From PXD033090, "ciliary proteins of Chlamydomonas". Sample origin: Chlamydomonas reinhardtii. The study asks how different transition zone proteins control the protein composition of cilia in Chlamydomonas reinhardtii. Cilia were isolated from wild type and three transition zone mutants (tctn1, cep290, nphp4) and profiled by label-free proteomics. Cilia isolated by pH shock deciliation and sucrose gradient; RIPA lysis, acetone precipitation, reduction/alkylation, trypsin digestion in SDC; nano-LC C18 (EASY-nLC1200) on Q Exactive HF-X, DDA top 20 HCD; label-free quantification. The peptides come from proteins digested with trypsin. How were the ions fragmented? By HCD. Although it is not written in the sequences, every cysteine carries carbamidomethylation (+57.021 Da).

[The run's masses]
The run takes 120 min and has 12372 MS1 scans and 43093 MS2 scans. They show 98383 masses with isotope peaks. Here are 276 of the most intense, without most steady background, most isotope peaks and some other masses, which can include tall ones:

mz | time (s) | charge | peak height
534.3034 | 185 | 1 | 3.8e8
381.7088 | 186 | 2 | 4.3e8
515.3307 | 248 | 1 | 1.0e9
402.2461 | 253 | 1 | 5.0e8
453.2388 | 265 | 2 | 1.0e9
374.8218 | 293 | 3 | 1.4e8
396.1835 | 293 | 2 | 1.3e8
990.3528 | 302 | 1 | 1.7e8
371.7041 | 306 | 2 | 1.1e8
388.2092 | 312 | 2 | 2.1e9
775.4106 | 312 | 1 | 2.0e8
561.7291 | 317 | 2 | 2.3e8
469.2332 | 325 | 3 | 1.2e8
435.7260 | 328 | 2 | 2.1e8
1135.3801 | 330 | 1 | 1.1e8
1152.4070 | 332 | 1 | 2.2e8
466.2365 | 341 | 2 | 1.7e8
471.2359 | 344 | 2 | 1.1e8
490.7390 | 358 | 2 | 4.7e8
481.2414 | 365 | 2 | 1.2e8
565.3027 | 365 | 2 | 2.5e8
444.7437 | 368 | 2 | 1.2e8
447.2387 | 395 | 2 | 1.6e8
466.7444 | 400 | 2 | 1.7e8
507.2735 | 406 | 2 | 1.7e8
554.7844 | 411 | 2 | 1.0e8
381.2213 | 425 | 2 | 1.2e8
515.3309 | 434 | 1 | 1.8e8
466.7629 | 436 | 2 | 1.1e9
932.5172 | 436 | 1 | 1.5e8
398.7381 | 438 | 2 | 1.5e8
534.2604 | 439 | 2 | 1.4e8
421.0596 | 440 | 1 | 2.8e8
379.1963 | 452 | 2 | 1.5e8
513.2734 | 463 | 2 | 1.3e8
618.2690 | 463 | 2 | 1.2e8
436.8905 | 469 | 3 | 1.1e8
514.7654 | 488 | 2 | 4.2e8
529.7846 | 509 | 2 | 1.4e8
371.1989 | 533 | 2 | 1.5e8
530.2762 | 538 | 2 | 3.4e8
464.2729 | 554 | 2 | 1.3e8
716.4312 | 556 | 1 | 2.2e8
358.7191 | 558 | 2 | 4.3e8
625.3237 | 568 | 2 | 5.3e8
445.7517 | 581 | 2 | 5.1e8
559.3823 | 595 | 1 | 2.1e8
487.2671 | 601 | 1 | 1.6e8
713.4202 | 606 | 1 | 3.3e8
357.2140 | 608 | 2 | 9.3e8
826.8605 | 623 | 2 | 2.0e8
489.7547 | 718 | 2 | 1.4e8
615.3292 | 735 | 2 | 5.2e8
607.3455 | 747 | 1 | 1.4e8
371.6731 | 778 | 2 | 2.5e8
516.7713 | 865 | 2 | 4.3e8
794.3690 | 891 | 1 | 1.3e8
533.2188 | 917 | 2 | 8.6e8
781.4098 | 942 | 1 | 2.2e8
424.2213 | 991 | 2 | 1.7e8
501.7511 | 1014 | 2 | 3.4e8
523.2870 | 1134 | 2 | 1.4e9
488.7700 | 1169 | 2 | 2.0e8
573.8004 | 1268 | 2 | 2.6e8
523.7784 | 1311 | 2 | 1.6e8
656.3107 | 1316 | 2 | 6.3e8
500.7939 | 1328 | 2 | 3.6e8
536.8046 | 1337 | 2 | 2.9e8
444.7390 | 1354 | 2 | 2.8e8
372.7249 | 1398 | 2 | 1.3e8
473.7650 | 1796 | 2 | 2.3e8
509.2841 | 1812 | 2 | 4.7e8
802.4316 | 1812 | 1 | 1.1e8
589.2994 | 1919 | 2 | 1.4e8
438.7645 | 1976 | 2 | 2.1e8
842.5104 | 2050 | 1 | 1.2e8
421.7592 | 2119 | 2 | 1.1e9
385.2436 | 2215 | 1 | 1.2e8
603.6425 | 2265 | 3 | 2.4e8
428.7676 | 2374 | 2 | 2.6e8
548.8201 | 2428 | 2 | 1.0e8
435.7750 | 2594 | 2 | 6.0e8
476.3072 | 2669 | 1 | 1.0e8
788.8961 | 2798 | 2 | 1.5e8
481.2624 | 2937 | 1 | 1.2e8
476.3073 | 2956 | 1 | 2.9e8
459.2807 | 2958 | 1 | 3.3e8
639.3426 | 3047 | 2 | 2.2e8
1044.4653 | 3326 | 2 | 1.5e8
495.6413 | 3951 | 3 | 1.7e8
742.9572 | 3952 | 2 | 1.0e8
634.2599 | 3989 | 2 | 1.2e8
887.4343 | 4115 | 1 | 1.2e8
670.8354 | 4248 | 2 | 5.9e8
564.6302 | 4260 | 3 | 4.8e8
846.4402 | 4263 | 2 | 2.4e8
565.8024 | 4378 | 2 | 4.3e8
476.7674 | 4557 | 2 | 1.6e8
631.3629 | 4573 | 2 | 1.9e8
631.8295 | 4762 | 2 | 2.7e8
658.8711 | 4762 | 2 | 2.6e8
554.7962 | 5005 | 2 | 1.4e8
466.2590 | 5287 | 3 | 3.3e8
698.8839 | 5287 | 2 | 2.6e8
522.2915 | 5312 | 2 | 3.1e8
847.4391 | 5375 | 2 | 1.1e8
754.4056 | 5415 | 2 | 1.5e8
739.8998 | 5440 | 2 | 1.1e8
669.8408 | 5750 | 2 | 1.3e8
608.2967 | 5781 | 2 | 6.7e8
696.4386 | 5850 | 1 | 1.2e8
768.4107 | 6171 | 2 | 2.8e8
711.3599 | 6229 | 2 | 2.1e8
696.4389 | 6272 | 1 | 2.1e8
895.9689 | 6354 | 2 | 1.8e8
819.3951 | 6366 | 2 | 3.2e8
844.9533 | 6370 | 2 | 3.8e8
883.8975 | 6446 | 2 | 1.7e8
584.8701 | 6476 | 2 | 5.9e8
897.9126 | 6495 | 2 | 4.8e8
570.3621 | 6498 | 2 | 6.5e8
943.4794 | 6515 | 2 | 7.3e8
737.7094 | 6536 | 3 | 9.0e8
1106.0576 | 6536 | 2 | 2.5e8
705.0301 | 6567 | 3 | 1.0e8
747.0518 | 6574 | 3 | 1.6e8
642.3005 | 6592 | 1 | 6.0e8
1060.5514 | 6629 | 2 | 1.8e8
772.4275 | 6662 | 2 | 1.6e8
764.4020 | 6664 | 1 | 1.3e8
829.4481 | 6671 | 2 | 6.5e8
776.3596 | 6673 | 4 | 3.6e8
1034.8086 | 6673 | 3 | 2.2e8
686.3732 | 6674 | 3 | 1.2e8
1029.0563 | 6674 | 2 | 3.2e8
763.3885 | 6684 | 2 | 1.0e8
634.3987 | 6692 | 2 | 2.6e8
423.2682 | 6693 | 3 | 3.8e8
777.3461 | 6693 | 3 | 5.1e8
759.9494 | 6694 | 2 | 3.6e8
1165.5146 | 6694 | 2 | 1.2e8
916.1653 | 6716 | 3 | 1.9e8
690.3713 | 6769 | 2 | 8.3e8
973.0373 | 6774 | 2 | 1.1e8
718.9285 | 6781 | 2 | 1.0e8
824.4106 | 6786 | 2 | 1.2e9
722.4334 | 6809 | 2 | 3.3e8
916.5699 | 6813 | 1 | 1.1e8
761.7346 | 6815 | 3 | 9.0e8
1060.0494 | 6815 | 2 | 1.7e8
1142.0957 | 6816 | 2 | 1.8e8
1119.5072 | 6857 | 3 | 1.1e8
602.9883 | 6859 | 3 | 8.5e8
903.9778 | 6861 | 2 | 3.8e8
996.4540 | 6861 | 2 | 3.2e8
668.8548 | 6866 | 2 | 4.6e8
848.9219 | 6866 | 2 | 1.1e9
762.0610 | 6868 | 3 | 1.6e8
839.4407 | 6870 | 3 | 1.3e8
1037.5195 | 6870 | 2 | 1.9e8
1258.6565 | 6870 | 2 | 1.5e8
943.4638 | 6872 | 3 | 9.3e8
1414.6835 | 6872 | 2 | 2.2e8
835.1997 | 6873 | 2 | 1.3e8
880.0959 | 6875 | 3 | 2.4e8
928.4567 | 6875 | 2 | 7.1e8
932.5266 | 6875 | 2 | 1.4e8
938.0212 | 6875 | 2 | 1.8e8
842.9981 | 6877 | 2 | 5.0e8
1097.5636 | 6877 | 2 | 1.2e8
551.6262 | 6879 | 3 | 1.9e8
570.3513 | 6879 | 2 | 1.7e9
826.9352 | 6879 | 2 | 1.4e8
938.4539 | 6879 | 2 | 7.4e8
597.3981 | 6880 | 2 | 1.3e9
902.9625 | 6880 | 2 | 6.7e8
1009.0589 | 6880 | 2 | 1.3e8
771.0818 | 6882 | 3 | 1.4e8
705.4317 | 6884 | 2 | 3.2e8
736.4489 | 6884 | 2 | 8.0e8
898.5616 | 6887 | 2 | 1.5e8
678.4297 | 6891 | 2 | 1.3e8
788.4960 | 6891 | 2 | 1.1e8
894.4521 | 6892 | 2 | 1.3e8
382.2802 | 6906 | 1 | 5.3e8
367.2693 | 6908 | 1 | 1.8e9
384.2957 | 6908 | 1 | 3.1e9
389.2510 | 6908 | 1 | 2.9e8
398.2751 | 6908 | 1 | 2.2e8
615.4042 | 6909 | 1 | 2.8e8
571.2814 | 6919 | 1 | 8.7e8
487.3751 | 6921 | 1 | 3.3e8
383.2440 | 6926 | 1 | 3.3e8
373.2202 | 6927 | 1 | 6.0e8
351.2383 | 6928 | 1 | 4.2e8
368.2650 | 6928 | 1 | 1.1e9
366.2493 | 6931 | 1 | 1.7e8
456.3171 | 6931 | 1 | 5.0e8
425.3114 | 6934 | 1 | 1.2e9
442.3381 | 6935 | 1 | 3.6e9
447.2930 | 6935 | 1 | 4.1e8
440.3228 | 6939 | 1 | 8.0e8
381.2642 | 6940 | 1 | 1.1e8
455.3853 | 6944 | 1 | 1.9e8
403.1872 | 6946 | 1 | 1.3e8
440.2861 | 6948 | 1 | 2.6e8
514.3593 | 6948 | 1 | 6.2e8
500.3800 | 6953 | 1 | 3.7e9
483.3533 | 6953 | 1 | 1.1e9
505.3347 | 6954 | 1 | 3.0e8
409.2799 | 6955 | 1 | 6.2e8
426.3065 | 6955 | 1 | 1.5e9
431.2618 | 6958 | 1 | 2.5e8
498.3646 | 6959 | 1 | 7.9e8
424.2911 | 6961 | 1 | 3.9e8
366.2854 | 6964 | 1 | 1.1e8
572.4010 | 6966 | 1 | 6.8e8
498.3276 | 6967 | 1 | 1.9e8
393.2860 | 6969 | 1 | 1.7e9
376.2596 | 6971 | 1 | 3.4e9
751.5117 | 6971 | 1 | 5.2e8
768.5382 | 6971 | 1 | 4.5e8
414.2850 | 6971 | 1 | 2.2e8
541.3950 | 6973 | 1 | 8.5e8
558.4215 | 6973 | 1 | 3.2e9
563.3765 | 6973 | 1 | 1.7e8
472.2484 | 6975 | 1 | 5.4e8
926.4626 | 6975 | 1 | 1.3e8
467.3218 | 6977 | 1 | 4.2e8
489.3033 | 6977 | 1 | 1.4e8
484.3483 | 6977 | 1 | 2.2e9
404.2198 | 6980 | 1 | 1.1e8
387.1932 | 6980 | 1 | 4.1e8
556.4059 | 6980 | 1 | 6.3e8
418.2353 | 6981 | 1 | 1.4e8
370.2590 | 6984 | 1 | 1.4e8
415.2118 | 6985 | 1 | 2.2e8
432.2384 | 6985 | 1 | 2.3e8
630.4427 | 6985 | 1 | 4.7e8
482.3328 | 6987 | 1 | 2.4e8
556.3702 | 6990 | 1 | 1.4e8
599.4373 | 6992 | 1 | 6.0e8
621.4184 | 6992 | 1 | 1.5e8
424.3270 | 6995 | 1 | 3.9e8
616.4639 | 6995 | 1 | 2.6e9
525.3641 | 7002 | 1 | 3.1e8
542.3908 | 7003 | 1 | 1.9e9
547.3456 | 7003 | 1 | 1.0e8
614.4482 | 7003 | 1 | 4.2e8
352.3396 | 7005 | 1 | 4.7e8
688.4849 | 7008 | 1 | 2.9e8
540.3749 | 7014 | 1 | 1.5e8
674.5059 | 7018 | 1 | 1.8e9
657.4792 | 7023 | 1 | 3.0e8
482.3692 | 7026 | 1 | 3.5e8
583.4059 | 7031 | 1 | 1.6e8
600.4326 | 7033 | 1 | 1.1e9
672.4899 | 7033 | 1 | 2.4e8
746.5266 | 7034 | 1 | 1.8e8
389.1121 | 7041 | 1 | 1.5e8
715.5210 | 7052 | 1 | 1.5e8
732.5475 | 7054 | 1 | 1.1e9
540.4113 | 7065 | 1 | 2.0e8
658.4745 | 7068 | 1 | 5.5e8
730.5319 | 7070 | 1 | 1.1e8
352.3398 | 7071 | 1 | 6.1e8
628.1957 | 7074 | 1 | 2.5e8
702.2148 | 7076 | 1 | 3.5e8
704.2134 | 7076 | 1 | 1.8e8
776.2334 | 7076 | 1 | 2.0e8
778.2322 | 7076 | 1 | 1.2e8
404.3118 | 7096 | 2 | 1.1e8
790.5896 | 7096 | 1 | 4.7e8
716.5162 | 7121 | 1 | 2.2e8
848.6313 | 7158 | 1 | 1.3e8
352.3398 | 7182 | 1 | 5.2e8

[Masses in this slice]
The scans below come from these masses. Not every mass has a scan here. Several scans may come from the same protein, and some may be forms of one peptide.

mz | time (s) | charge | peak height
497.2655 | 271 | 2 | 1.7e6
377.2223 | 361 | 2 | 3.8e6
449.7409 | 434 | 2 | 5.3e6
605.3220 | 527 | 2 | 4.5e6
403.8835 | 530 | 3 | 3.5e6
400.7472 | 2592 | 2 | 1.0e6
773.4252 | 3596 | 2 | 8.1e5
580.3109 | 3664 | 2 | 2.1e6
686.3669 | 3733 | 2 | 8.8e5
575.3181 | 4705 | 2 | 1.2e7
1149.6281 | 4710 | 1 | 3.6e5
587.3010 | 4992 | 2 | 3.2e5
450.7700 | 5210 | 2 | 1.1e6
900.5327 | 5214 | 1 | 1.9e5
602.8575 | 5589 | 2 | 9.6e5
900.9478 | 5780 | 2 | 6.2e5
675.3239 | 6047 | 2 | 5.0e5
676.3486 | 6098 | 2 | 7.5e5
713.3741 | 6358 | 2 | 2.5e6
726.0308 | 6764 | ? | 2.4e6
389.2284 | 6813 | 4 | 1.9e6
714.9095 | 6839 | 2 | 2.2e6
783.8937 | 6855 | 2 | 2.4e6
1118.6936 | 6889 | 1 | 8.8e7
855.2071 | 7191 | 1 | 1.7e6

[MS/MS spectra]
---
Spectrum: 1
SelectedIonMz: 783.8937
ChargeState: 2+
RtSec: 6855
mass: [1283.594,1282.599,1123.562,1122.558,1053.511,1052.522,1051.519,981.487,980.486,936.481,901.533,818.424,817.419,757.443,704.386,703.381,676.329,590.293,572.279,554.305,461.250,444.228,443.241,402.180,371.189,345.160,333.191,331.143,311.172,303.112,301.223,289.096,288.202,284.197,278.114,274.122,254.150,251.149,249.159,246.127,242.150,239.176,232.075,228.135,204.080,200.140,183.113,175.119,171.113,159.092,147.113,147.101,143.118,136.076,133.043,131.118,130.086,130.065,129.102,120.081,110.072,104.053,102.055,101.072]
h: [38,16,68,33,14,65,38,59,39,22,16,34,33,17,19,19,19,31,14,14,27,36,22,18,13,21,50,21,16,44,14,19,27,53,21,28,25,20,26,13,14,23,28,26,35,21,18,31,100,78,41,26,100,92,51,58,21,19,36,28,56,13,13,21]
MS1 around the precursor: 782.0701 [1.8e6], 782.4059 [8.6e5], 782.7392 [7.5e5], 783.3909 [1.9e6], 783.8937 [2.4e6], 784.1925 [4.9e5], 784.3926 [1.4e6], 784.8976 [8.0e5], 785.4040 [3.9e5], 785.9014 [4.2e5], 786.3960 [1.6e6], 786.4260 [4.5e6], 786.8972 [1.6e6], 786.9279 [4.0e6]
Annotation:
* 147.113 = y1
* 333.191 = y2
* 461.250 = y3
* 590.293 = y4
* 703.381 = y5
* 817.419 = y6
* 980.486 = y7
* 1051.519 = y8
* 1122.558 = y9
* 1282.599 = y10
* 171.113 = b2
* 284.197 = b3
* 444.228 = b4
* 129.102 = y1-H2O
* 130.086 = y1-NH3
* 443.241 = y3-H2O
* 572.279 = y4-H2O
* 143.118 = a2
* 303.112 = int CAA
* 345.160 = int LCA
* 101.072 = Imm-Q
* 102.055 = Imm-E
* 133.043 = Imm-C(cam)
* 136.076 = Imm-Y
* 159.092 = Imm-W
* 704.386 = y5 isotope
* 818.424 = y6 isotope
* 981.487 = y7 isotope
* 1052.522 = y8 isotope
* 1123.562 = y9 isotope
* 1283.594 = y10 isotope
Assignment: GLLCAAYNLEQWK via the M+1 peak 99%
Source protein: Cilia- and flagella-associated protein 54 (CFAP54, A8J666)

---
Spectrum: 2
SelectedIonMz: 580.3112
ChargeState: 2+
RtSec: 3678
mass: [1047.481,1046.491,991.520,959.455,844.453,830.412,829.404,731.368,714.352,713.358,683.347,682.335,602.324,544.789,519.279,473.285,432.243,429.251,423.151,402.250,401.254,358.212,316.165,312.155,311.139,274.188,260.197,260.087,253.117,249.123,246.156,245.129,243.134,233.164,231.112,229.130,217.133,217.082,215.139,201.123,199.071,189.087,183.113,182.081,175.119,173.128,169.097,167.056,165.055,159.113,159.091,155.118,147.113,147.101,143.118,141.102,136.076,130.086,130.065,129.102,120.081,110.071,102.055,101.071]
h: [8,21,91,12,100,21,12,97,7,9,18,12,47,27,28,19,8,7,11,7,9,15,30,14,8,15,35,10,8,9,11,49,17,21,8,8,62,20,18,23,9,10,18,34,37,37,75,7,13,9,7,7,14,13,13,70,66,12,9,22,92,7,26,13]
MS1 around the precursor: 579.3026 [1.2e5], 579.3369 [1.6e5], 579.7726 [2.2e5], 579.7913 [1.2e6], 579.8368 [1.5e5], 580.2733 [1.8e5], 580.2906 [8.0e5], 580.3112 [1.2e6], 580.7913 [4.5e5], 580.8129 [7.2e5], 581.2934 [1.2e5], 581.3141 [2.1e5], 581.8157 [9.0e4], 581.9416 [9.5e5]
Annotation:
* 175.119 = y1
* 246.156 = y2
* 473.285 = y4
* 602.324 = y5
* 731.368 = y6
* 844.453 = y7
* 991.520 = y8
* 544.789 = y9 2+
* 169.097 = b2
* 316.165 = b3
* 429.251 = b4
* 229.130 = y2-NH3
* 713.358 = y6-H2O
* 141.102 = a2
* 401.254 = a4
* 215.139 = int LE-CO
* 217.133 = int PF-CO
* 243.134 = int LE
* 245.129 = int PF
* 358.212 = int PFL
* 101.071 = Imm-Q
* 102.055 = Imm-E
* 120.081 = Imm-F
Assignment: APFLEEQVAR 99%
Source protein: Cilia- and flagella-associated protein 54 (CFAP54, A8J666)
Probably mixed in: LSEFYSGDIK (2+, m/z 579.79): y1 147.113, b2 201.123, y2 260.197, y4 432.243, y5 519.279, y6 682.335, y7 829.404

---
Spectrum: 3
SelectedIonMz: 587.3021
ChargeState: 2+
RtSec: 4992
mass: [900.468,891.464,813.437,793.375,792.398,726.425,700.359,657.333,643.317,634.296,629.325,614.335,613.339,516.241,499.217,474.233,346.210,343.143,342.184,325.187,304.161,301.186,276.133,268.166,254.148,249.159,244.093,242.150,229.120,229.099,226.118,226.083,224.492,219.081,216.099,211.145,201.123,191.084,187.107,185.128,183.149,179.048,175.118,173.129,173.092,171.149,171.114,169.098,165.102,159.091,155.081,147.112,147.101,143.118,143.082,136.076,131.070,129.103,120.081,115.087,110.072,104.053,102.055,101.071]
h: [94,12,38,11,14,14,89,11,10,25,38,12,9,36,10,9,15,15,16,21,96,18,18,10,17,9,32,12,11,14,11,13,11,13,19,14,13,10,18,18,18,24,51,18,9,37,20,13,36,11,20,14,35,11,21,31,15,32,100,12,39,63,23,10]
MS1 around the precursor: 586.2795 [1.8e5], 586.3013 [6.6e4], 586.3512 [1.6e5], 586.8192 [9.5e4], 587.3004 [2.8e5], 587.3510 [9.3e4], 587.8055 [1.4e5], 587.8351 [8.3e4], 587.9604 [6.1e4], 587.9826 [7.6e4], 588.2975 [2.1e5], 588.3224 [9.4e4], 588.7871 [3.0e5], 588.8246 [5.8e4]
Annotation:
* 175.118 = y1
* 304.161 = y2
* 516.241 = y4
* 629.325 = y5
* 700.359 = y6
* 813.437 = y7
* 900.468 = y8
* 143.082 = b2
* 474.233 = b5
* 499.217 = y4-NH3
* 343.143 = b4-H2O
* 115.087 = a2
* 102.055 = Imm-E
* 104.053 = Imm-M
Assignment: AAMSLALPDER 99%
Source protein: Cilia- and flagella-associated protein 54 (CFAP54, A8J666)

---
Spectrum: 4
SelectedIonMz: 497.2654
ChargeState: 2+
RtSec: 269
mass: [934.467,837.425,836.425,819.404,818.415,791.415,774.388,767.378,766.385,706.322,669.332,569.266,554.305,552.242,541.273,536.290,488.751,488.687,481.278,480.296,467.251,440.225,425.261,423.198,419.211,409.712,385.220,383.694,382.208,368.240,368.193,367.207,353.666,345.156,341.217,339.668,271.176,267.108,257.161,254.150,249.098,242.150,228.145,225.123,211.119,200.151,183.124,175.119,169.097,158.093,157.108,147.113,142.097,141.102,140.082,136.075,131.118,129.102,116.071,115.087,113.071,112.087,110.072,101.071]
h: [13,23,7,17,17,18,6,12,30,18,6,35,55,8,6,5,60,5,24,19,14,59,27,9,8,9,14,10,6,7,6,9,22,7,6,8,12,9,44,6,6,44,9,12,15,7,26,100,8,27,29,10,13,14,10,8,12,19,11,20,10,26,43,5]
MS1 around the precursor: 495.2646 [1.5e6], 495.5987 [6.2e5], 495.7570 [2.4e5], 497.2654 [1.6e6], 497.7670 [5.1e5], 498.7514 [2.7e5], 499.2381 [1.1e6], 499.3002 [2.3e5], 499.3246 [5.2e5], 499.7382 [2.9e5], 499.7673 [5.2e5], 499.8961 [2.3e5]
Annotation:
* 175.119 = y1
* 425.261 = y3
* 554.305 = y4
* 669.332 = y5
* 766.385 = y6
* 383.694 = y6 2+
* 837.425 = y7
* 419.211 = y7 2+
* 228.145 = b2
* 440.225 = b4
* 569.266 = b5
* 706.322 = b6
* 353.666 = b6 2+
* 819.404 = b7
* 157.108 = y1-H2O
* 158.093 = y1-NH3
* 271.176 = y2-NH3
* 536.290 = y4-H2O
* 211.119 = b2-NH3
* 423.198 = b4-NH3
* 552.242 = b5-NH3
* 345.156 = b6-NH3 2+
* 200.151 = a2
* 541.273 = a5
* 791.415 = a7
* 488.751 = p-NH3 2+
* 141.102 = int AP-CO
* 169.097 = int AP
* 249.098 = int EH-H2O
* 267.108 = int EH
* 110.072 = Imm-H
* 112.087 = Imm-R-NH3
Assignment: RAPDEHLR 99%
Source protein: Cilia- and flagella-associated protein 54 (CFAP54, A8J666)

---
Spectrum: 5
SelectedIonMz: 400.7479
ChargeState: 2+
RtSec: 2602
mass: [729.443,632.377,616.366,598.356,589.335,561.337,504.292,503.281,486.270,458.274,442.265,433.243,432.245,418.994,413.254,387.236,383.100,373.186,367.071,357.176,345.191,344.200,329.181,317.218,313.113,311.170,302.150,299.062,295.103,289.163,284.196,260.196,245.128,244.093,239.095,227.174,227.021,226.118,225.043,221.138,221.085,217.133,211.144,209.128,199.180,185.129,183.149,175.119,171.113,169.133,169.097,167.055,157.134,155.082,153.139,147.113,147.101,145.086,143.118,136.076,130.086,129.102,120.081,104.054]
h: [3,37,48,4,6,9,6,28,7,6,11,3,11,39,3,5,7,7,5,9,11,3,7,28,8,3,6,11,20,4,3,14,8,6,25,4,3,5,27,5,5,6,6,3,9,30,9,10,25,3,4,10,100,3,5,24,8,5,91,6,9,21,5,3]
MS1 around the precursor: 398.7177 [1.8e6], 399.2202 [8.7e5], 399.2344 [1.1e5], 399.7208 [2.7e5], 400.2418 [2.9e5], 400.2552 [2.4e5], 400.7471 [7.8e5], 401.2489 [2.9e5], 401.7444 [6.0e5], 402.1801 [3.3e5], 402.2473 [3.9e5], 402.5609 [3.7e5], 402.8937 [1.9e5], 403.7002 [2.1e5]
Annotation:
* 147.113 = y1
* 260.196 = y2
* 317.218 = y3
* 432.245 = y4
* 503.281 = y5
* 616.366 = y6
* 185.129 = b2
* 129.102 = y1-H2O
* 130.086 = y1-NH3
* 598.356 = y6-H2O
* 157.134 = a2
* 244.093 = int ADG
* 357.176 = int LADG
Assignment: ALLADGLK 99%
Source protein: Cilia- and flagella-associated protein 54 (CFAP54, A8J666)

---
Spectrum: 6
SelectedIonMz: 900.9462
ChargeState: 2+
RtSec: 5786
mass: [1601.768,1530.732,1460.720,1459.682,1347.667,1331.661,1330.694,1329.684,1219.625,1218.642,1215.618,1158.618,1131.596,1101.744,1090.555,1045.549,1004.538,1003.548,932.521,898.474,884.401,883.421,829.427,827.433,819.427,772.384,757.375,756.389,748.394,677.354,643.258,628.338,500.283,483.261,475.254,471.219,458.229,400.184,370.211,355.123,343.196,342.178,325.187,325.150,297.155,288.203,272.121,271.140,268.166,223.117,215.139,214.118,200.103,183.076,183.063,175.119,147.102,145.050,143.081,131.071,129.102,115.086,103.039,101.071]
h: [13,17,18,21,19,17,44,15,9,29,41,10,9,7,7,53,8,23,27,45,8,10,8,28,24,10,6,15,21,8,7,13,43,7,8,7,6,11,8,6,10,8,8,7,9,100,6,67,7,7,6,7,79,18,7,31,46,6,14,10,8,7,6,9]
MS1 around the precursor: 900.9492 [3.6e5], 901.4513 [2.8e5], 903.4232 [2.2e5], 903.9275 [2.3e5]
Annotation:
* 175.119 = y1
* 288.203 = y2
* 500.283 = y4
* 628.338 = y5
* 756.389 = y6
* 827.433 = y7
* 898.474 = y8
* 1045.549 = y9
* 1158.618 = y10
* 1330.694 = y12
* 1530.732 = y14
* 1601.768 = y15
* 200.103 = b2
* 271.140 = b3
* 342.178 = b4
* 471.219 = b5
* 643.258 = b7
* 483.261 = y4-NH3
* 757.375 = y14-NH3 2+
* 183.076 = b2-NH3
* 325.150 = b4-NH3
* 115.086 = int AA-CO
* 143.081 = int AA
* 400.184 = int QAAE
* 101.071 = Imm-Q
Assignment: AQAAEDGLFAAQQPDLR 99%
Source protein: Cilia- and flagella-associated protein 54 (CFAP54, A8J666)

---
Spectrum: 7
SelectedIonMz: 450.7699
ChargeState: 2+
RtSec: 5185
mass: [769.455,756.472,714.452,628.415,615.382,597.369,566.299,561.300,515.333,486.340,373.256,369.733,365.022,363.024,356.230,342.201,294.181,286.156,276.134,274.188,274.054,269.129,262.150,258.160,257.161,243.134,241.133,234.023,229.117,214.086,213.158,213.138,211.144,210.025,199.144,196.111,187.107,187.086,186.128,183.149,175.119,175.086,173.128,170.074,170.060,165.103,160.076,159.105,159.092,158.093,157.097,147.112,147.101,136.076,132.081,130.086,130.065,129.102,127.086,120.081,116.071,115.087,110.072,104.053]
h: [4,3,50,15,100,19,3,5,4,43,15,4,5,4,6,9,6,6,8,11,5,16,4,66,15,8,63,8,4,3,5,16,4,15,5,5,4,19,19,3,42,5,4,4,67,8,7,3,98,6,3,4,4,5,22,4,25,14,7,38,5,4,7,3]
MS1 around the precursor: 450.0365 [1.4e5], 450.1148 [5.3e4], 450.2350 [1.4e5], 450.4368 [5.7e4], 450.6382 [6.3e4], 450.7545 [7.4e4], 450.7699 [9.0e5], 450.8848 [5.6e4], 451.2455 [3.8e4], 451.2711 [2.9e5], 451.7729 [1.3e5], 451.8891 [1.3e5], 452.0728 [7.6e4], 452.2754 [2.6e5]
Annotation:
* 175.119 = y1
* 274.188 = y2
* 373.256 = y3
* 486.340 = y4
* 615.382 = y5
* 714.452 = y6
* 286.156 = b2
* 158.093 = y1-NH3
* 257.161 = y2-NH3
* 356.230 = y3-NH3
* 597.369 = y5-H2O
* 258.160 = a2
* 199.144 = int VV
* 213.158 = int LV
* 229.117 = int VE
* 243.134 = int EL
* 342.201 = int VEL
* 159.092 = Imm-W
Assignment: WVELVVR 99%
Source protein: Cilia- and flagella-associated protein 54 (CFAP54, A8J666)

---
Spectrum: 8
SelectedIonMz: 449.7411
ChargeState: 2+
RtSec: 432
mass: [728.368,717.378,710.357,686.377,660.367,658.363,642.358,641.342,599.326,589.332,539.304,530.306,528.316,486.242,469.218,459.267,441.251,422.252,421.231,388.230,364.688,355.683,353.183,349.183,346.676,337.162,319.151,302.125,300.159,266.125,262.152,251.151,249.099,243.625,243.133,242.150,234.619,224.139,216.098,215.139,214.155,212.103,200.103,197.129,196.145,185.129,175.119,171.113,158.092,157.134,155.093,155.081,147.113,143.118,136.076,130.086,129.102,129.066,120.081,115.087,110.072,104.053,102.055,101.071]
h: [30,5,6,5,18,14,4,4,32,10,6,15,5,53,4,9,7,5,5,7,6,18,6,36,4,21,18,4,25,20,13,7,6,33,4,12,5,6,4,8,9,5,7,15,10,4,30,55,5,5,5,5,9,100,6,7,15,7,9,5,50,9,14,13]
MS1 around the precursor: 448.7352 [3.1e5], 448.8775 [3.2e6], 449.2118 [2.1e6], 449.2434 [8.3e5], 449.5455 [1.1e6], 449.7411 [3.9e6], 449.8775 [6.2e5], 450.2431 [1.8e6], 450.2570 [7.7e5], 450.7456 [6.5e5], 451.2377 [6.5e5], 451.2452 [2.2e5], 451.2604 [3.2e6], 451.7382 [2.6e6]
Annotation:
* 175.119 = y1
* 262.152 = y2
* 349.183 = y3
* 486.242 = y4
* 243.625 = y4 2+
* 599.326 = y5
* 728.368 = y6
* 364.688 = y6 2+
* 421.231 = y7 2+
* 171.113 = b2
* 300.159 = b3
* 158.092 = y1-NH3
* 469.218 = y4-NH3
* 234.619 = y4-H2O 2+
* 710.357 = y6-H2O
* 355.683 = y6-H2O 2+
* 143.118 = a2
* 215.139 = int LE-CO
* 243.133 = int LE
* 251.151 = int LH
* 102.055 = Imm-E
* 110.072 = Imm-H
Assignment: GLELHSSR 99%
Source protein: Cilia- and flagella-associated protein 54 (CFAP54, A8J666)

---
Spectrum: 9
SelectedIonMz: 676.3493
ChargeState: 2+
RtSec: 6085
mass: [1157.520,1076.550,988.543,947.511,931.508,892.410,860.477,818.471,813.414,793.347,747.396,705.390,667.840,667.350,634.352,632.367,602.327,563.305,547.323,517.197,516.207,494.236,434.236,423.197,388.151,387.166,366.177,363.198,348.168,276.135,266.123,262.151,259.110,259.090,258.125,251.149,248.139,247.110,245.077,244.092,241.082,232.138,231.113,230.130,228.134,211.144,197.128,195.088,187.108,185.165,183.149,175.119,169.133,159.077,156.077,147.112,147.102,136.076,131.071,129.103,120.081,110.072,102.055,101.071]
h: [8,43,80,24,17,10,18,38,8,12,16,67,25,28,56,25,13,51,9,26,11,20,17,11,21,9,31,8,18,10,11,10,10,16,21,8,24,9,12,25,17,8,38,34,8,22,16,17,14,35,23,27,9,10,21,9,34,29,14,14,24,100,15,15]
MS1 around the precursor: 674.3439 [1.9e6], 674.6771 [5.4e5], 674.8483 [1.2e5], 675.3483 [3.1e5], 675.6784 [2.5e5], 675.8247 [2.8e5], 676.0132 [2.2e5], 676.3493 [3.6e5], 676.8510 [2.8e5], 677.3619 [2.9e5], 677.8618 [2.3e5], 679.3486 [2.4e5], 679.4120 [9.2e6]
Annotation:
* 175.119 = y1
* 262.151 = y2
* 363.198 = y3
* 434.236 = y4
* 547.323 = y5
* 634.352 = y6
* 705.390 = y7
* 818.471 = y8
* 947.511 = y9
* 1076.550 = y10
* 276.135 = b2
* 258.125 = b2-H2O
* 259.110 = b2-NH3
* 387.166 = b3-H2O
* 388.151 = b3-NH3
* 516.207 = b4-H2O
* 517.197 = b4-NH3
* 101.071 = a1
* 248.139 = a2
* 667.840 = p-NH3 2+
* 102.055 = Imm-E
* 120.081 = Imm-F
Assignment: QFEELASLATSR 99%
Source protein: Cilia- and flagella-associated protein 54 (CFAP54, A8J666)

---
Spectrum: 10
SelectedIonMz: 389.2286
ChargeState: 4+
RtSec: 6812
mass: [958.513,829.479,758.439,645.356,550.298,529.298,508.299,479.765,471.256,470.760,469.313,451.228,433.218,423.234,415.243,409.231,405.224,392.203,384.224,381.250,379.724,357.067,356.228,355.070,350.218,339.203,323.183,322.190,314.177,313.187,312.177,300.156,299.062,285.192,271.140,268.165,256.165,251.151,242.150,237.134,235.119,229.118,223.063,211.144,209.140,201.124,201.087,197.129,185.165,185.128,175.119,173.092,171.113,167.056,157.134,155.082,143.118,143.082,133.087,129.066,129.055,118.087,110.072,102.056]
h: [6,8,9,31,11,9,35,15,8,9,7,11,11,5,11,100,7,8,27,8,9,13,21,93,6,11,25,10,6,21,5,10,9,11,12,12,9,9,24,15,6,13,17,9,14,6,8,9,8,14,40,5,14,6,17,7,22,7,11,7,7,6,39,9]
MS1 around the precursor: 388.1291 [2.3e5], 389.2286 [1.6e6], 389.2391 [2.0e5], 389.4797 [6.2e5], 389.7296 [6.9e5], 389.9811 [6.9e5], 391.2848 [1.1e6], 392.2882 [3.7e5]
Annotation:
* 175.119 = y1
* 312.177 = y2
* 409.231 = y3
* 508.299 = y4
* 645.356 = y5
* 323.183 = y5 2+
* 758.439 = y6
* 379.724 = y6 2+
* 829.479 = y7
* 415.243 = y7 2+
* 958.513 = y8
* 479.765 = y8 2+
* 529.298 = y9 2+
* 129.066 = b2
* 242.150 = b3
* 313.187 = b4
* 384.224 = b5
* 392.203 = y3-NH3
* 470.760 = y8-H2O 2+
* 285.192 = a4
* 356.228 = a5
* 143.082 = int AA
* 143.118 = int GL-CO
* 157.134 = int LA-CO
* 171.113 = int GL
* 173.092 = int EA-CO
* 185.128 = int LA
* 197.129 = int VP
* 201.087 = int EA
* 201.124 = int VE-CO
* 209.140 = int HV-CO
* 229.118 = int VE
* 235.119 = int PH
* 237.134 = int HV
* 251.151 = int LH
* 256.165 = int LAA
* 300.156 = int VEA
* 322.190 = int ALH
* 350.218 = int LHV
* 451.228 = int EALH
* 102.056 = Imm-E
* 110.072 = Imm-H
Assignment: AGLAALVEALHVPHR 99%
Source protein: Cilia- and flagella-associated protein 54 (CFAP54, A8J666)

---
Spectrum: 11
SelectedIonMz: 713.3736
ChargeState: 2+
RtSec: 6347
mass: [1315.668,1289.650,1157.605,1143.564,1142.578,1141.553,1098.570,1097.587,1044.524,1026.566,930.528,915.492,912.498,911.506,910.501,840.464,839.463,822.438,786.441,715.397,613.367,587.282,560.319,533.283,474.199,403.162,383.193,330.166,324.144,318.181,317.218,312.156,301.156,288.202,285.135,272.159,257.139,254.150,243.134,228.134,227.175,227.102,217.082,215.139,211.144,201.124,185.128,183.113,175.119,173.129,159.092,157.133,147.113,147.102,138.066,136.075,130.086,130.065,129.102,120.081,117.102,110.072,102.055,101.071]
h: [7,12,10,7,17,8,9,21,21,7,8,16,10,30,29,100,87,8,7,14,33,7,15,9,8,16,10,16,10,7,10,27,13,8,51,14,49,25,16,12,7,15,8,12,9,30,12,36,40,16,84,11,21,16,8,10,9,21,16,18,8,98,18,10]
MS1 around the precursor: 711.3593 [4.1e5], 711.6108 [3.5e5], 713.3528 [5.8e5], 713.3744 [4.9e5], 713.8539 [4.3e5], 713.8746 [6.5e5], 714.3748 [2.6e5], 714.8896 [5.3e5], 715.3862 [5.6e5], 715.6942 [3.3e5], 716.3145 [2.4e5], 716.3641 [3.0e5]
Annotation:
* 175.119 = y1
* 613.367 = y5
* 839.463 = y7
* 910.501 = y8
* 201.124 = b2
* 330.166 = b3
* 587.282 = b5
* 822.438 = y7-NH3
* 183.113 = b2-H2O
* 312.156 = b3-H2O
* 173.129 = a2
* 403.162 = int SEW
* 474.199 = int SEWA
* 102.055 = Imm-E
* 159.092 = Imm-W
* 911.506 = y8 isotope
Assignment: LSEWAPEPLVER 99%
Source protein: Cilia- and flagella-associated protein 54 (CFAP54, A8J666)

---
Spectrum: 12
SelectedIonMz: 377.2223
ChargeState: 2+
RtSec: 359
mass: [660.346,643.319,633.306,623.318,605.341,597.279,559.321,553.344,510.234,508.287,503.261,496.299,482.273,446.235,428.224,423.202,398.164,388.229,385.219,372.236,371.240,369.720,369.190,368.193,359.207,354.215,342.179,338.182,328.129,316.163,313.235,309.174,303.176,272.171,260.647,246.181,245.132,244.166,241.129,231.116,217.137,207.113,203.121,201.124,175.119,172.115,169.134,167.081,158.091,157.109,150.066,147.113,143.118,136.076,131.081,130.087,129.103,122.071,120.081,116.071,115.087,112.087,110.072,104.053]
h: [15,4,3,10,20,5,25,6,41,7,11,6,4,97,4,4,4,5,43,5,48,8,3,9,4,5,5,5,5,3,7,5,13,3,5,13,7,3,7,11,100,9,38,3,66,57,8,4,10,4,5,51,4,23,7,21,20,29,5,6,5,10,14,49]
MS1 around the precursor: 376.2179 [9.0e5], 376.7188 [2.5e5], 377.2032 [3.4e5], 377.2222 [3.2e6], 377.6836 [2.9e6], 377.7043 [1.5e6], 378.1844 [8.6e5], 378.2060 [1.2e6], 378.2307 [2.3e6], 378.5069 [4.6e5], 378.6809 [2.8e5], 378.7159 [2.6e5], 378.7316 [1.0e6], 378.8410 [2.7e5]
Annotation: none made
Assignment: unassigned

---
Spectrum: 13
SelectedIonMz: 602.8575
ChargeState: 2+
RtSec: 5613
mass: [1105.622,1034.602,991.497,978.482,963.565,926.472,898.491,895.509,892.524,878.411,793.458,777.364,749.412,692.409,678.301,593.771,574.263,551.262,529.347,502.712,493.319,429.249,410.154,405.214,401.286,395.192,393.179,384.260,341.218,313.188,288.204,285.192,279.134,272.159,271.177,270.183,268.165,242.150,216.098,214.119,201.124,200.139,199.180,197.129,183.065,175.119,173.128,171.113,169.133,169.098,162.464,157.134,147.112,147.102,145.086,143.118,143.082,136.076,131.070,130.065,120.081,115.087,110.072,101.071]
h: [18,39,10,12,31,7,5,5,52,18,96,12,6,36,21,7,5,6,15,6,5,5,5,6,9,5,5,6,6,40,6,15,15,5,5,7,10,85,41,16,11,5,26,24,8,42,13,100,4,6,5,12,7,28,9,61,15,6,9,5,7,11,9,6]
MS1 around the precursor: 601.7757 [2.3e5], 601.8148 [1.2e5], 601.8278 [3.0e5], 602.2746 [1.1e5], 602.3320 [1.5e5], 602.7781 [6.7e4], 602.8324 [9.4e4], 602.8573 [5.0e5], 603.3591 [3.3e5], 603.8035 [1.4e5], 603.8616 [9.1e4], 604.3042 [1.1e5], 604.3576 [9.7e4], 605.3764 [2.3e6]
Annotation:
* 175.119 = y1
* 288.204 = y2
* 401.286 = y3
* 529.347 = y4
* 692.409 = y5
* 793.458 = y6
* 892.524 = y7
* 963.565 = y8
* 1034.602 = y9
* 171.113 = b2
* 242.150 = b3
* 313.188 = b4
* 271.177 = y2-NH3
* 384.260 = y3-NH3
* 143.118 = a2
* 285.192 = a4
* 115.087 = int AA-CO
* 143.082 = int AA
* 173.128 = int VT-CO
* 201.124 = int VT
* 214.119 = int AAA
* 272.159 = int AVT
* 393.179 = int TYQ
* 405.214 = int YQL
* 101.071 = Imm-Q
* 136.076 = Imm-Y
Assignment: VAAAVTYQLLR 99%
Source protein: Cilia- and flagella-associated protein 54 (CFAP54, A8J666)

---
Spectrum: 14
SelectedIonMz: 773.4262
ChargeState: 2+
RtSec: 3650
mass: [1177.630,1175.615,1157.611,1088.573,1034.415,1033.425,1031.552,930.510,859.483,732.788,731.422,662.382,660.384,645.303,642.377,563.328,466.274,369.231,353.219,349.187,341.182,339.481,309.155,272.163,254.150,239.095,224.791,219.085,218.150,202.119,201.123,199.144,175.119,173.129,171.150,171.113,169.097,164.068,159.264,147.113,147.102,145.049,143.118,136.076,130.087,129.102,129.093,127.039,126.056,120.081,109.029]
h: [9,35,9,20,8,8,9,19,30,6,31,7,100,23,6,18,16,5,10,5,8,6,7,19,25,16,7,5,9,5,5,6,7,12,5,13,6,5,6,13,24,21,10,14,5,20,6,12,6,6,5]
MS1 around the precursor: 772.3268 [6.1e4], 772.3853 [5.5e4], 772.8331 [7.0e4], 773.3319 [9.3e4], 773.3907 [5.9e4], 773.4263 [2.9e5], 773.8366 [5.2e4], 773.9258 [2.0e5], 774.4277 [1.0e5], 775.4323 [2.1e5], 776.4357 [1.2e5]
Annotation:
* 175.119 = y1
* 369.231 = y3
* 466.274 = y4
* 563.328 = y5
* 660.384 = y6
* 731.422 = y7
* 859.483 = y9
* 930.510 = y10
* 1031.552 = y11
* 1088.573 = y12
* 1175.615 = y13
* 171.113 = b2
* 272.163 = b3
* 1177.630 = b14
* 1157.611 = y13-H2O
* 254.150 = b3-H2O
* 353.219 = b4-H2O
* 143.118 = a2
* 169.097 = int AP
* 173.129 = int TV-CO
* 201.123 = int TV
Assignment: GITVSGTAGAAPPPPPR 99%
Source protein: Cilia- and flagella-associated protein 54 (CFAP54, A8J666)

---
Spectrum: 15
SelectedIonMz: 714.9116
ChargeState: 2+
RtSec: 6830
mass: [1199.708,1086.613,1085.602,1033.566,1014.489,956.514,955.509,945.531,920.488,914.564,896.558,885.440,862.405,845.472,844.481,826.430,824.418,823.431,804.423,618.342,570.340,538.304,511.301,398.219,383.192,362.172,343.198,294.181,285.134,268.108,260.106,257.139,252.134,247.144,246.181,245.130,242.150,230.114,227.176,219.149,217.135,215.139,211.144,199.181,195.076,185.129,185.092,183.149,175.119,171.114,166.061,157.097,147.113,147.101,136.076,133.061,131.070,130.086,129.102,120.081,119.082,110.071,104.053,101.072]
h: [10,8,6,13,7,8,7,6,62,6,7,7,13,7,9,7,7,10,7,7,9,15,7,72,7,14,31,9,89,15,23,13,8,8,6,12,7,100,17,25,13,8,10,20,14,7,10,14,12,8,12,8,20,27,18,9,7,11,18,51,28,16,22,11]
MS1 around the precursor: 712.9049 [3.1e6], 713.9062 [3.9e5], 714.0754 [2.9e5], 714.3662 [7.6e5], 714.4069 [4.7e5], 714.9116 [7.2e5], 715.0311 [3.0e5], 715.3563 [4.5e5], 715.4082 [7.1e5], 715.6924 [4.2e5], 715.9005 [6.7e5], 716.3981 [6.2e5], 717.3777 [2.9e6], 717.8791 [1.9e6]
Annotation:
* 147.113 = y1
* 246.181 = y2
* 844.481 = y8
* 230.114 = b2
* 343.198 = b3
* 129.102 = y1-H2O
* 130.086 = y1-NH3
* 955.509 = y9-NH3
* 823.431 = b8-H2O
* 824.418 = b8-NH3
* 101.072 = Imm-Q
* 956.514 = y9-NH3 isotope
Assignment: TQLLQEAGDLLVK via the M+1 peak 75%
Source protein: Cilia- and flagella-associated protein 54 (CFAP54, A8J666), if the peptide is right

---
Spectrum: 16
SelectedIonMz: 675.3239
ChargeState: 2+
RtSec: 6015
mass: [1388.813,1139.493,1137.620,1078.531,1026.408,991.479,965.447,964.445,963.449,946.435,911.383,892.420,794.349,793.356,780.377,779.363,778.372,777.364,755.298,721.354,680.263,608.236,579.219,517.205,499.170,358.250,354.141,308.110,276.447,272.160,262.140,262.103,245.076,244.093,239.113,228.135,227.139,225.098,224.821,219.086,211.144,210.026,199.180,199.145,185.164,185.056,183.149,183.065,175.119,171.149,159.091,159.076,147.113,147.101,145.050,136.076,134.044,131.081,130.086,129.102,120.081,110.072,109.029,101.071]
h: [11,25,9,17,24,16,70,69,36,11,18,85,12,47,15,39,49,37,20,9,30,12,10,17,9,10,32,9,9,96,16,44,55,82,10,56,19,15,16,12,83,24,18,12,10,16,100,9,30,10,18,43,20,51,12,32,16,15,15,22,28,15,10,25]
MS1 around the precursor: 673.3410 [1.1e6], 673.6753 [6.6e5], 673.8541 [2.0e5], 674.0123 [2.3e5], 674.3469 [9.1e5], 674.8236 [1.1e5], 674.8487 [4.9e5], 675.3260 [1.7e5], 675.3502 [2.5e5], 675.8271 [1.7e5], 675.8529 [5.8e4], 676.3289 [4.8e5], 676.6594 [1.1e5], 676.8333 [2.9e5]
Annotation:
* 147.113 = y1
* 262.140 = y2
* 608.236 = y5
* 755.298 = y6
* 911.383 = y8
* 1026.408 = y9
* 1139.493 = y10
* 211.144 = b2
* 129.102 = y1-H2O
* 130.086 = y1-NH3
* 183.149 = a2
* 120.081 = Imm-F
Assignment: PLIDGVFCADDK 99%
Source protein: Cilia- and flagella-associated protein 54 (CFAP54, A8J666)

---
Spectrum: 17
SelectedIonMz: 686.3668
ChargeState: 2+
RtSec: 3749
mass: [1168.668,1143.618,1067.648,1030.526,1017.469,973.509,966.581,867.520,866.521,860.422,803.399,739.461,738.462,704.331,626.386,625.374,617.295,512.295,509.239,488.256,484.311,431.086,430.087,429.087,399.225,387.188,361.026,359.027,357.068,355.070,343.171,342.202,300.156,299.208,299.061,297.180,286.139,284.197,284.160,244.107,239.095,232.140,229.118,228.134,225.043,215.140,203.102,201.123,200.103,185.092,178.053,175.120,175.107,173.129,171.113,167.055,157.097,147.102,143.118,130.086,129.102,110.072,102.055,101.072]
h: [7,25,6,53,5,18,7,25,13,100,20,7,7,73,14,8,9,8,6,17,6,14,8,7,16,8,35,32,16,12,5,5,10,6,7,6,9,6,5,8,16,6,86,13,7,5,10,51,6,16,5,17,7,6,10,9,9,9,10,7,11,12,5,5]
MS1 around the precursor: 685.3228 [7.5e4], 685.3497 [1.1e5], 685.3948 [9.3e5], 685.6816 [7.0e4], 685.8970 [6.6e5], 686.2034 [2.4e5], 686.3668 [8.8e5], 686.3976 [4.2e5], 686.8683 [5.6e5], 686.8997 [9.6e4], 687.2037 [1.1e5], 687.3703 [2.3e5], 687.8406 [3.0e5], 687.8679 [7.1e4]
Annotation:
* 175.120 = y1
* 232.140 = y2
* 488.256 = y4
* 617.295 = y5
* 704.331 = y6
* 803.399 = y7
* 860.422 = y8
* 973.509 = y9
* 1030.526 = y10
* 1143.618 = y11
* 229.118 = b2
* 342.202 = b3
* 399.225 = b4
* 343.171 = y3-NH3
* 201.123 = a2
* 129.102 = int GV-CO
* 143.118 = int LG-CO
* 157.097 = int GV
* 171.113 = int LG
* 228.134 = int GLG
* 284.197 = int LGL
* 300.156 = int ELG
* 101.072 = Imm-Q
* 102.055 = Imm-E
Assignment: VELGLGVSEQQGR 99%
Source protein: Cilia- and flagella-associated protein 54 (CFAP54, A8J666)

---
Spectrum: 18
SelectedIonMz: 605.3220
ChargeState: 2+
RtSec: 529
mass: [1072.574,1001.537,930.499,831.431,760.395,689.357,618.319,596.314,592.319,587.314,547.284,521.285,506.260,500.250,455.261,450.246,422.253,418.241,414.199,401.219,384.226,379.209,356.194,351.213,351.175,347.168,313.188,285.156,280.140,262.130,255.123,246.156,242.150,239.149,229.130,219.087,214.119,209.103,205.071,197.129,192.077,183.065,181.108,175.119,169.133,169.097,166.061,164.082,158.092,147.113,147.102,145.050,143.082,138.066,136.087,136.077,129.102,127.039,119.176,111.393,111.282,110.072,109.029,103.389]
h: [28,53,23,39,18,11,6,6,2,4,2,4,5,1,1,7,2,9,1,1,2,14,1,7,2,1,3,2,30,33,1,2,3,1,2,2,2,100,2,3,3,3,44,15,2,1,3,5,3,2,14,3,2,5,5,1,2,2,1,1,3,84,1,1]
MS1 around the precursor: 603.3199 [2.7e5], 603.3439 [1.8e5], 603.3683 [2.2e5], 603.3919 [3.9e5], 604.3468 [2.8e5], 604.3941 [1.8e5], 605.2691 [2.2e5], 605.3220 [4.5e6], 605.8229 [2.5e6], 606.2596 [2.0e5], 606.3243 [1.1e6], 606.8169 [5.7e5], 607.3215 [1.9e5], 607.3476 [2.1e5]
Annotation:
* 175.119 = y1
* 246.156 = y2
* 418.241 = y4
* 547.284 = y5
* 618.319 = y6
* 689.357 = y7
* 760.395 = y8
* 831.431 = y9
* 930.499 = y10
* 1001.537 = y11
* 1072.574 = y12
* 209.103 = b2
* 280.140 = b3
* 379.209 = b4
* 450.246 = b5
* 521.285 = b6
* 592.319 = b7
* 158.092 = y1-NH3
* 229.130 = y2-NH3
* 262.130 = b3-H2O
* 181.108 = a2
* 351.213 = a4
* 422.253 = a5
* 596.314 = p-H2O 2+
* 143.082 = int AA
* 214.119 = int AAA
* 242.150 = int AAV
* 285.156 = int AAAA
* 313.188 = int AAVA
* 110.072 = Imm-H
Assignment: HAAVAAAAEATAR 99%
Source protein: Cilia- and flagella-associated protein 54 (CFAP54, A8J666)

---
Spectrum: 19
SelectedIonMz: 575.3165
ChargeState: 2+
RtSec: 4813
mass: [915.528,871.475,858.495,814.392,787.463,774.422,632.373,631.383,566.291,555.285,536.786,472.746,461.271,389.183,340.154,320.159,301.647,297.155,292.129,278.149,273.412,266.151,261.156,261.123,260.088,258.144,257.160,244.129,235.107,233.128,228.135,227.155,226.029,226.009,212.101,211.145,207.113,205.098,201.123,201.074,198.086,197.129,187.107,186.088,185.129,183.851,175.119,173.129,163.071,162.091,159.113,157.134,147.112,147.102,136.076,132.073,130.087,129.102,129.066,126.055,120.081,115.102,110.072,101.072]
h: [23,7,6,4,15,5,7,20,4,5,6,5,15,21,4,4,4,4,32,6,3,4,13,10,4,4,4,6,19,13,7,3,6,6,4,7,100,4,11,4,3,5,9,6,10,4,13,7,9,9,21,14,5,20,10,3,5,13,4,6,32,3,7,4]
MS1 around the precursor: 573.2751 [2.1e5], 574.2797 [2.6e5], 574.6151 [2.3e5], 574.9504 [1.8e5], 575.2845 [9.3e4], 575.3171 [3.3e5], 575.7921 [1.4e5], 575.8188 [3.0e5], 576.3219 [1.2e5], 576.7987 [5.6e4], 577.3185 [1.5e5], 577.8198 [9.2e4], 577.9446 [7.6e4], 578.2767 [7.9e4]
Annotation:
* 147.112 = y1
* 261.156 = y2
* 461.271 = y4
* 631.383 = y6
* 787.463 = y8
* 858.495 = y9
* 915.528 = y10
* 235.107 = b2
* 292.129 = b3
* 129.102 = y1-H2O
* 130.087 = y1-NH3
* 244.129 = y2-NH3
* 871.475 = b10-H2O
* 207.113 = a2
* 101.072 = int GA-CO
* 129.066 = int GA
* 173.129 = int LS-CO
* 186.088 = int GAG
* 201.123 = int LS
* 205.098 = int FG
* 228.135 = int IN
* 258.144 = int GLS
* 120.081 = Imm-F
Assignment: SFGAGVGLSINK 99%
Source protein: Cilia- and flagella-associated protein 54 (CFAP54, A8J666)

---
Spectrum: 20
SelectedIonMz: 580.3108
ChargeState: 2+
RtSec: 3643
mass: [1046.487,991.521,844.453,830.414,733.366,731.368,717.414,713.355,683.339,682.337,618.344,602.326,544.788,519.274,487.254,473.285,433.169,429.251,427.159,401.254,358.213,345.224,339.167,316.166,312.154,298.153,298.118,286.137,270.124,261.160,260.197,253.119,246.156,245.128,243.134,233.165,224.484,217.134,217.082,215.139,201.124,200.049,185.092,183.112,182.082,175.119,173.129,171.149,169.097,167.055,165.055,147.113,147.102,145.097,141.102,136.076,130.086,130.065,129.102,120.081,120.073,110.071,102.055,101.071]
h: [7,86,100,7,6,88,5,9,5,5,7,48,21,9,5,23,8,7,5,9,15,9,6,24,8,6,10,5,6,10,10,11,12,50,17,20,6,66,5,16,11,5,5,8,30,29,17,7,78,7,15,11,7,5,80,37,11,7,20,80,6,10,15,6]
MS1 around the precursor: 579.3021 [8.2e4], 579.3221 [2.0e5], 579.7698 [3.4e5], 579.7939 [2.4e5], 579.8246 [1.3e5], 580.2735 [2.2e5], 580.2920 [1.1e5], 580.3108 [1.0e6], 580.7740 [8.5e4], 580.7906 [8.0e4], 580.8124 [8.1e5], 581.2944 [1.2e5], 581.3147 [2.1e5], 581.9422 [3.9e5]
The same precursor as scan 2. Shared peaks include that scan's y1, y2, y4, y5, y6, y7, y8 and y9 2+.
Annotation:
* 175.119 = y1
* 246.156 = y2
* 345.224 = y3
* 473.285 = y4
* 602.326 = y5
* 731.368 = y6
* 844.453 = y7
* 991.521 = y8
* 544.788 = y9 2+
* 169.097 = b2
* 316.166 = b3
* 429.251 = b4
* 713.355 = y6-H2O
* 487.254 = y8-H2O 2+
* 298.153 = b3-H2O
* 141.102 = a2
* 401.254 = a4
* 215.139 = int LE-CO
* 217.134 = int PF-CO
* 233.165 = int FL-CO
* 243.134 = int LE
* 245.128 = int PF
* 261.160 = int FL
* 358.213 = int PFL
* 101.071 = Imm-Q
* 102.055 = Imm-E
* 120.081 = Imm-F
Assignment: APFLEEQVAR 99%
Source protein: Cilia- and flagella-associated protein 54 (CFAP54, A8J666)

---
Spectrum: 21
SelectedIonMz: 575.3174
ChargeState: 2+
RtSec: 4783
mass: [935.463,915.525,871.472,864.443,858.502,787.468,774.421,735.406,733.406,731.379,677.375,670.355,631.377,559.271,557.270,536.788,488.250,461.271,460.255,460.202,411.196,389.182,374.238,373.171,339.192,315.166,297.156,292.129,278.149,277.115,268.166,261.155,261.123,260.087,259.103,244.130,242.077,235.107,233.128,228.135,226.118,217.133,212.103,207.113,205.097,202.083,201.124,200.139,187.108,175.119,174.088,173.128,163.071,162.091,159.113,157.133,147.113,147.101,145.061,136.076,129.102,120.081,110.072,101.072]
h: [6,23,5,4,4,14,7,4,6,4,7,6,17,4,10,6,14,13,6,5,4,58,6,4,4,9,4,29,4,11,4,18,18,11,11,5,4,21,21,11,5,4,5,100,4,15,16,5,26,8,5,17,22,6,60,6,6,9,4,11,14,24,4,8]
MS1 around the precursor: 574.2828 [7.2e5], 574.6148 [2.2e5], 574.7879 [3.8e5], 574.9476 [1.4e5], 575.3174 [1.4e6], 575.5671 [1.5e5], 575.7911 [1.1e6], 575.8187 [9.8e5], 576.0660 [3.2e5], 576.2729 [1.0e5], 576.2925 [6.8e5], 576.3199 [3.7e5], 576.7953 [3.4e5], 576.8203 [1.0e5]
The same precursor as scan 19. Shared peaks include scan 19's b3, y1, y2, y4, y6, y8, y9 and y10.
Annotation:
* 147.113 = y1
* 261.155 = y2
* 374.238 = y3
* 461.271 = y4
* 631.377 = y6
* 787.468 = y8
* 858.502 = y9
* 915.525 = y10
* 235.107 = b2
* 292.129 = b3
* 129.102 = y1-H2O
* 244.130 = y2-NH3
* 871.472 = b10-H2O
* 207.113 = a2
* 228.135 = int AGV
* 297.156 = int SIN-H2O
* 315.166 = int SIN
* 120.081 = Imm-F
Assignment: SFGAGVGLSINK 99%
Source protein: Cilia- and flagella-associated protein 54 (CFAP54, A8J666)

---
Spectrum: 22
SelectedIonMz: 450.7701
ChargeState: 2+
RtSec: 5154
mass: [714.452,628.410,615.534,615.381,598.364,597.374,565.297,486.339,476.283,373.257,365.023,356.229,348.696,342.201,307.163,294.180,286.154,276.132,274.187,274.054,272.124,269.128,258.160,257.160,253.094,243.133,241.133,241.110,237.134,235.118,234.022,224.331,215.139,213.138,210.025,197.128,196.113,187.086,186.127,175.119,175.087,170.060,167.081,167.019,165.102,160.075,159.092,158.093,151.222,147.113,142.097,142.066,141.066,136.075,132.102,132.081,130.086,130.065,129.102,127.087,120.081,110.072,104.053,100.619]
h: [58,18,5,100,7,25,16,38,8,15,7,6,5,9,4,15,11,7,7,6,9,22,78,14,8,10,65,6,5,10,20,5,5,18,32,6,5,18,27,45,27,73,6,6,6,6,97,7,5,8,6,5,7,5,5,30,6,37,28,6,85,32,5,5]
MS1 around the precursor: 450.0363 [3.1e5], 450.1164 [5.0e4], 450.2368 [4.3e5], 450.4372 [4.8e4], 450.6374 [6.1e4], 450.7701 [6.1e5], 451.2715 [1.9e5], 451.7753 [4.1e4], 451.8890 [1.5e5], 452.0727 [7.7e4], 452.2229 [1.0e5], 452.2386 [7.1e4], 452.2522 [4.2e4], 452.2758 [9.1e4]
Same precursor as scan 7. Shared peaks include that scan's b2, y1, y2, y3, y4, y5 and y6.
Annotation:
* 175.119 = y1
* 274.187 = y2
* 373.257 = y3
* 486.339 = y4
* 615.381 = y5
* 714.452 = y6
* 286.154 = b2
* 158.093 = y1-NH3
* 257.160 = y2-NH3
* 356.229 = y3-NH3
* 597.374 = y5-H2O
* 258.160 = a2
* 342.201 = int VEL
* 159.092 = Imm-W
Assignment: WVELVVR 99%
Source protein: Cilia- and flagella-associated protein 54 (CFAP54, A8J666)

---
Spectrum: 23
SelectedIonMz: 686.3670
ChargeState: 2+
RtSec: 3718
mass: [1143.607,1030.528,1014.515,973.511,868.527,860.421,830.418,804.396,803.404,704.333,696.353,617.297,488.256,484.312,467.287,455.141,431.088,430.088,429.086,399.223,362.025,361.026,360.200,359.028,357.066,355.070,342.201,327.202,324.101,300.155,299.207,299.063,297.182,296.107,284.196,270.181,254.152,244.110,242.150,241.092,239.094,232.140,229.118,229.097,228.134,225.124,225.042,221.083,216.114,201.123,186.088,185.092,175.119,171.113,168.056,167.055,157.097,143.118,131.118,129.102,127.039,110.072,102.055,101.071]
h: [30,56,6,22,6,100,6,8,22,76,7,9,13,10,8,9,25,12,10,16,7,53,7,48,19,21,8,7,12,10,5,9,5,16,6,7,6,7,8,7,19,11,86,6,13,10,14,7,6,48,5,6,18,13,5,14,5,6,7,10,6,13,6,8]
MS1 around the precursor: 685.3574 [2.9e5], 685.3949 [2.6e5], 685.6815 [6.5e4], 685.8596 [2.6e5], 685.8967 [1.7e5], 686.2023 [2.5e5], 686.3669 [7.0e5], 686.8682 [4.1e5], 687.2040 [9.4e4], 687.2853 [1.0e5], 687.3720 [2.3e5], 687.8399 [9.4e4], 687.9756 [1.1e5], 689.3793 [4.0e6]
Same precursor as scan 17. Shared peaks include scan 17's y4, y5, y6, y7, y8, y9, y10 and y11.
Annotation:
* 175.119 = y1
* 232.140 = y2
* 360.200 = y3
* 488.256 = y4
* 617.297 = y5
* 704.333 = y6
* 803.404 = y7
* 860.421 = y8
* 973.511 = y9
* 1030.528 = y10
* 1143.607 = y11
* 229.118 = b2
* 342.201 = b3
* 399.223 = b4
* 201.123 = a2
* 129.102 = int GV-CO
* 143.118 = int LG-CO
* 157.097 = int GV
* 171.113 = int LG
* 186.088 = int QG
* 228.134 = int GLG
* 270.181 = int LGV
* 284.196 = int LGL
* 300.155 = int ELG
* 327.202 = int GLGV
* 101.071 = Imm-Q
* 102.055 = Imm-E
Assignment: VELGLGVSEQQGR 99%
Source protein: Cilia- and flagella-associated protein 54 (CFAP54, A8J666)

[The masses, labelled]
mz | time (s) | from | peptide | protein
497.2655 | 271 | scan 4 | RAPDEHLR | CFAP54
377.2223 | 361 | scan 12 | not assigned | -
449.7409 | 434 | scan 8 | GLELHSSR | CFAP54
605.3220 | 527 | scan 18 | HAAVAAAAEATAR | CFAP54
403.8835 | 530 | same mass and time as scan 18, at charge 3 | HAAVAAAAEATAR | CFAP54
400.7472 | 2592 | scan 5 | ALLADGLK | CFAP54
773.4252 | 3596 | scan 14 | GITVSGTAGAAPPPPPR | CFAP54
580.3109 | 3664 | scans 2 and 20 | APFLEEQVAR | CFAP54
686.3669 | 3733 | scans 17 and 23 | VELGLGVSEQQGR | CFAP54
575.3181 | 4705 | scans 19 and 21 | SFGAGVGLSINK | CFAP54
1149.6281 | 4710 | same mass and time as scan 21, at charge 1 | SFGAGVGLSINK | CFAP54
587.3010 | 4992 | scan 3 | AAMSLALPDER | CFAP54
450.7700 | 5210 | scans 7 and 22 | WVELVVR | CFAP54
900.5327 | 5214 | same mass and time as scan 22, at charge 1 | WVELVVR | CFAP54
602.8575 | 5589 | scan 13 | VAAAVTYQLLR | CFAP54
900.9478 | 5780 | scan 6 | AQAAEDGLFAAQQPDLR | CFAP54
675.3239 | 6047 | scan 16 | PLIDGVFCADDK | CFAP54
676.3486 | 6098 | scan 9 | QFEELASLATSR | CFAP54
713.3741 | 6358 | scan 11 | LSEWAPEPLVER | CFAP54
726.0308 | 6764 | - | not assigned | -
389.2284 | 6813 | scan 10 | AGLAALVEALHVPHR | CFAP54
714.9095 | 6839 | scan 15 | TQLLQEAGDLLVK via the M+1 peak (uncertain) | CFAP54, if the peptide is right
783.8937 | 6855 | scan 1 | GLLCAAYNLEQWK via the M+1 peak | CFAP54
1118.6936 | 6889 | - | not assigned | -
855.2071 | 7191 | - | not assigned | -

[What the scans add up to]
- Scans 1, 2, 3, 4, 5, 6, 7, 8, 9, 10, 11, 13, 14, 16, 17, 18, 19, 20, 21, 22 and 23: 17 peptides of Cilia- and flagella-associated protein 54 (CFAP54, A8J666). These scans cover residues 93-100, 155-165, 241-248, 320-334, 445-469, 538-554, 649-660, 731-738, 779-791, 888-904, 953-964, 997-1006, 1089-1099, 1159-1170, 1209-1215 and 1317-1329 of its 3081 residues. Scan 15 may belong here too.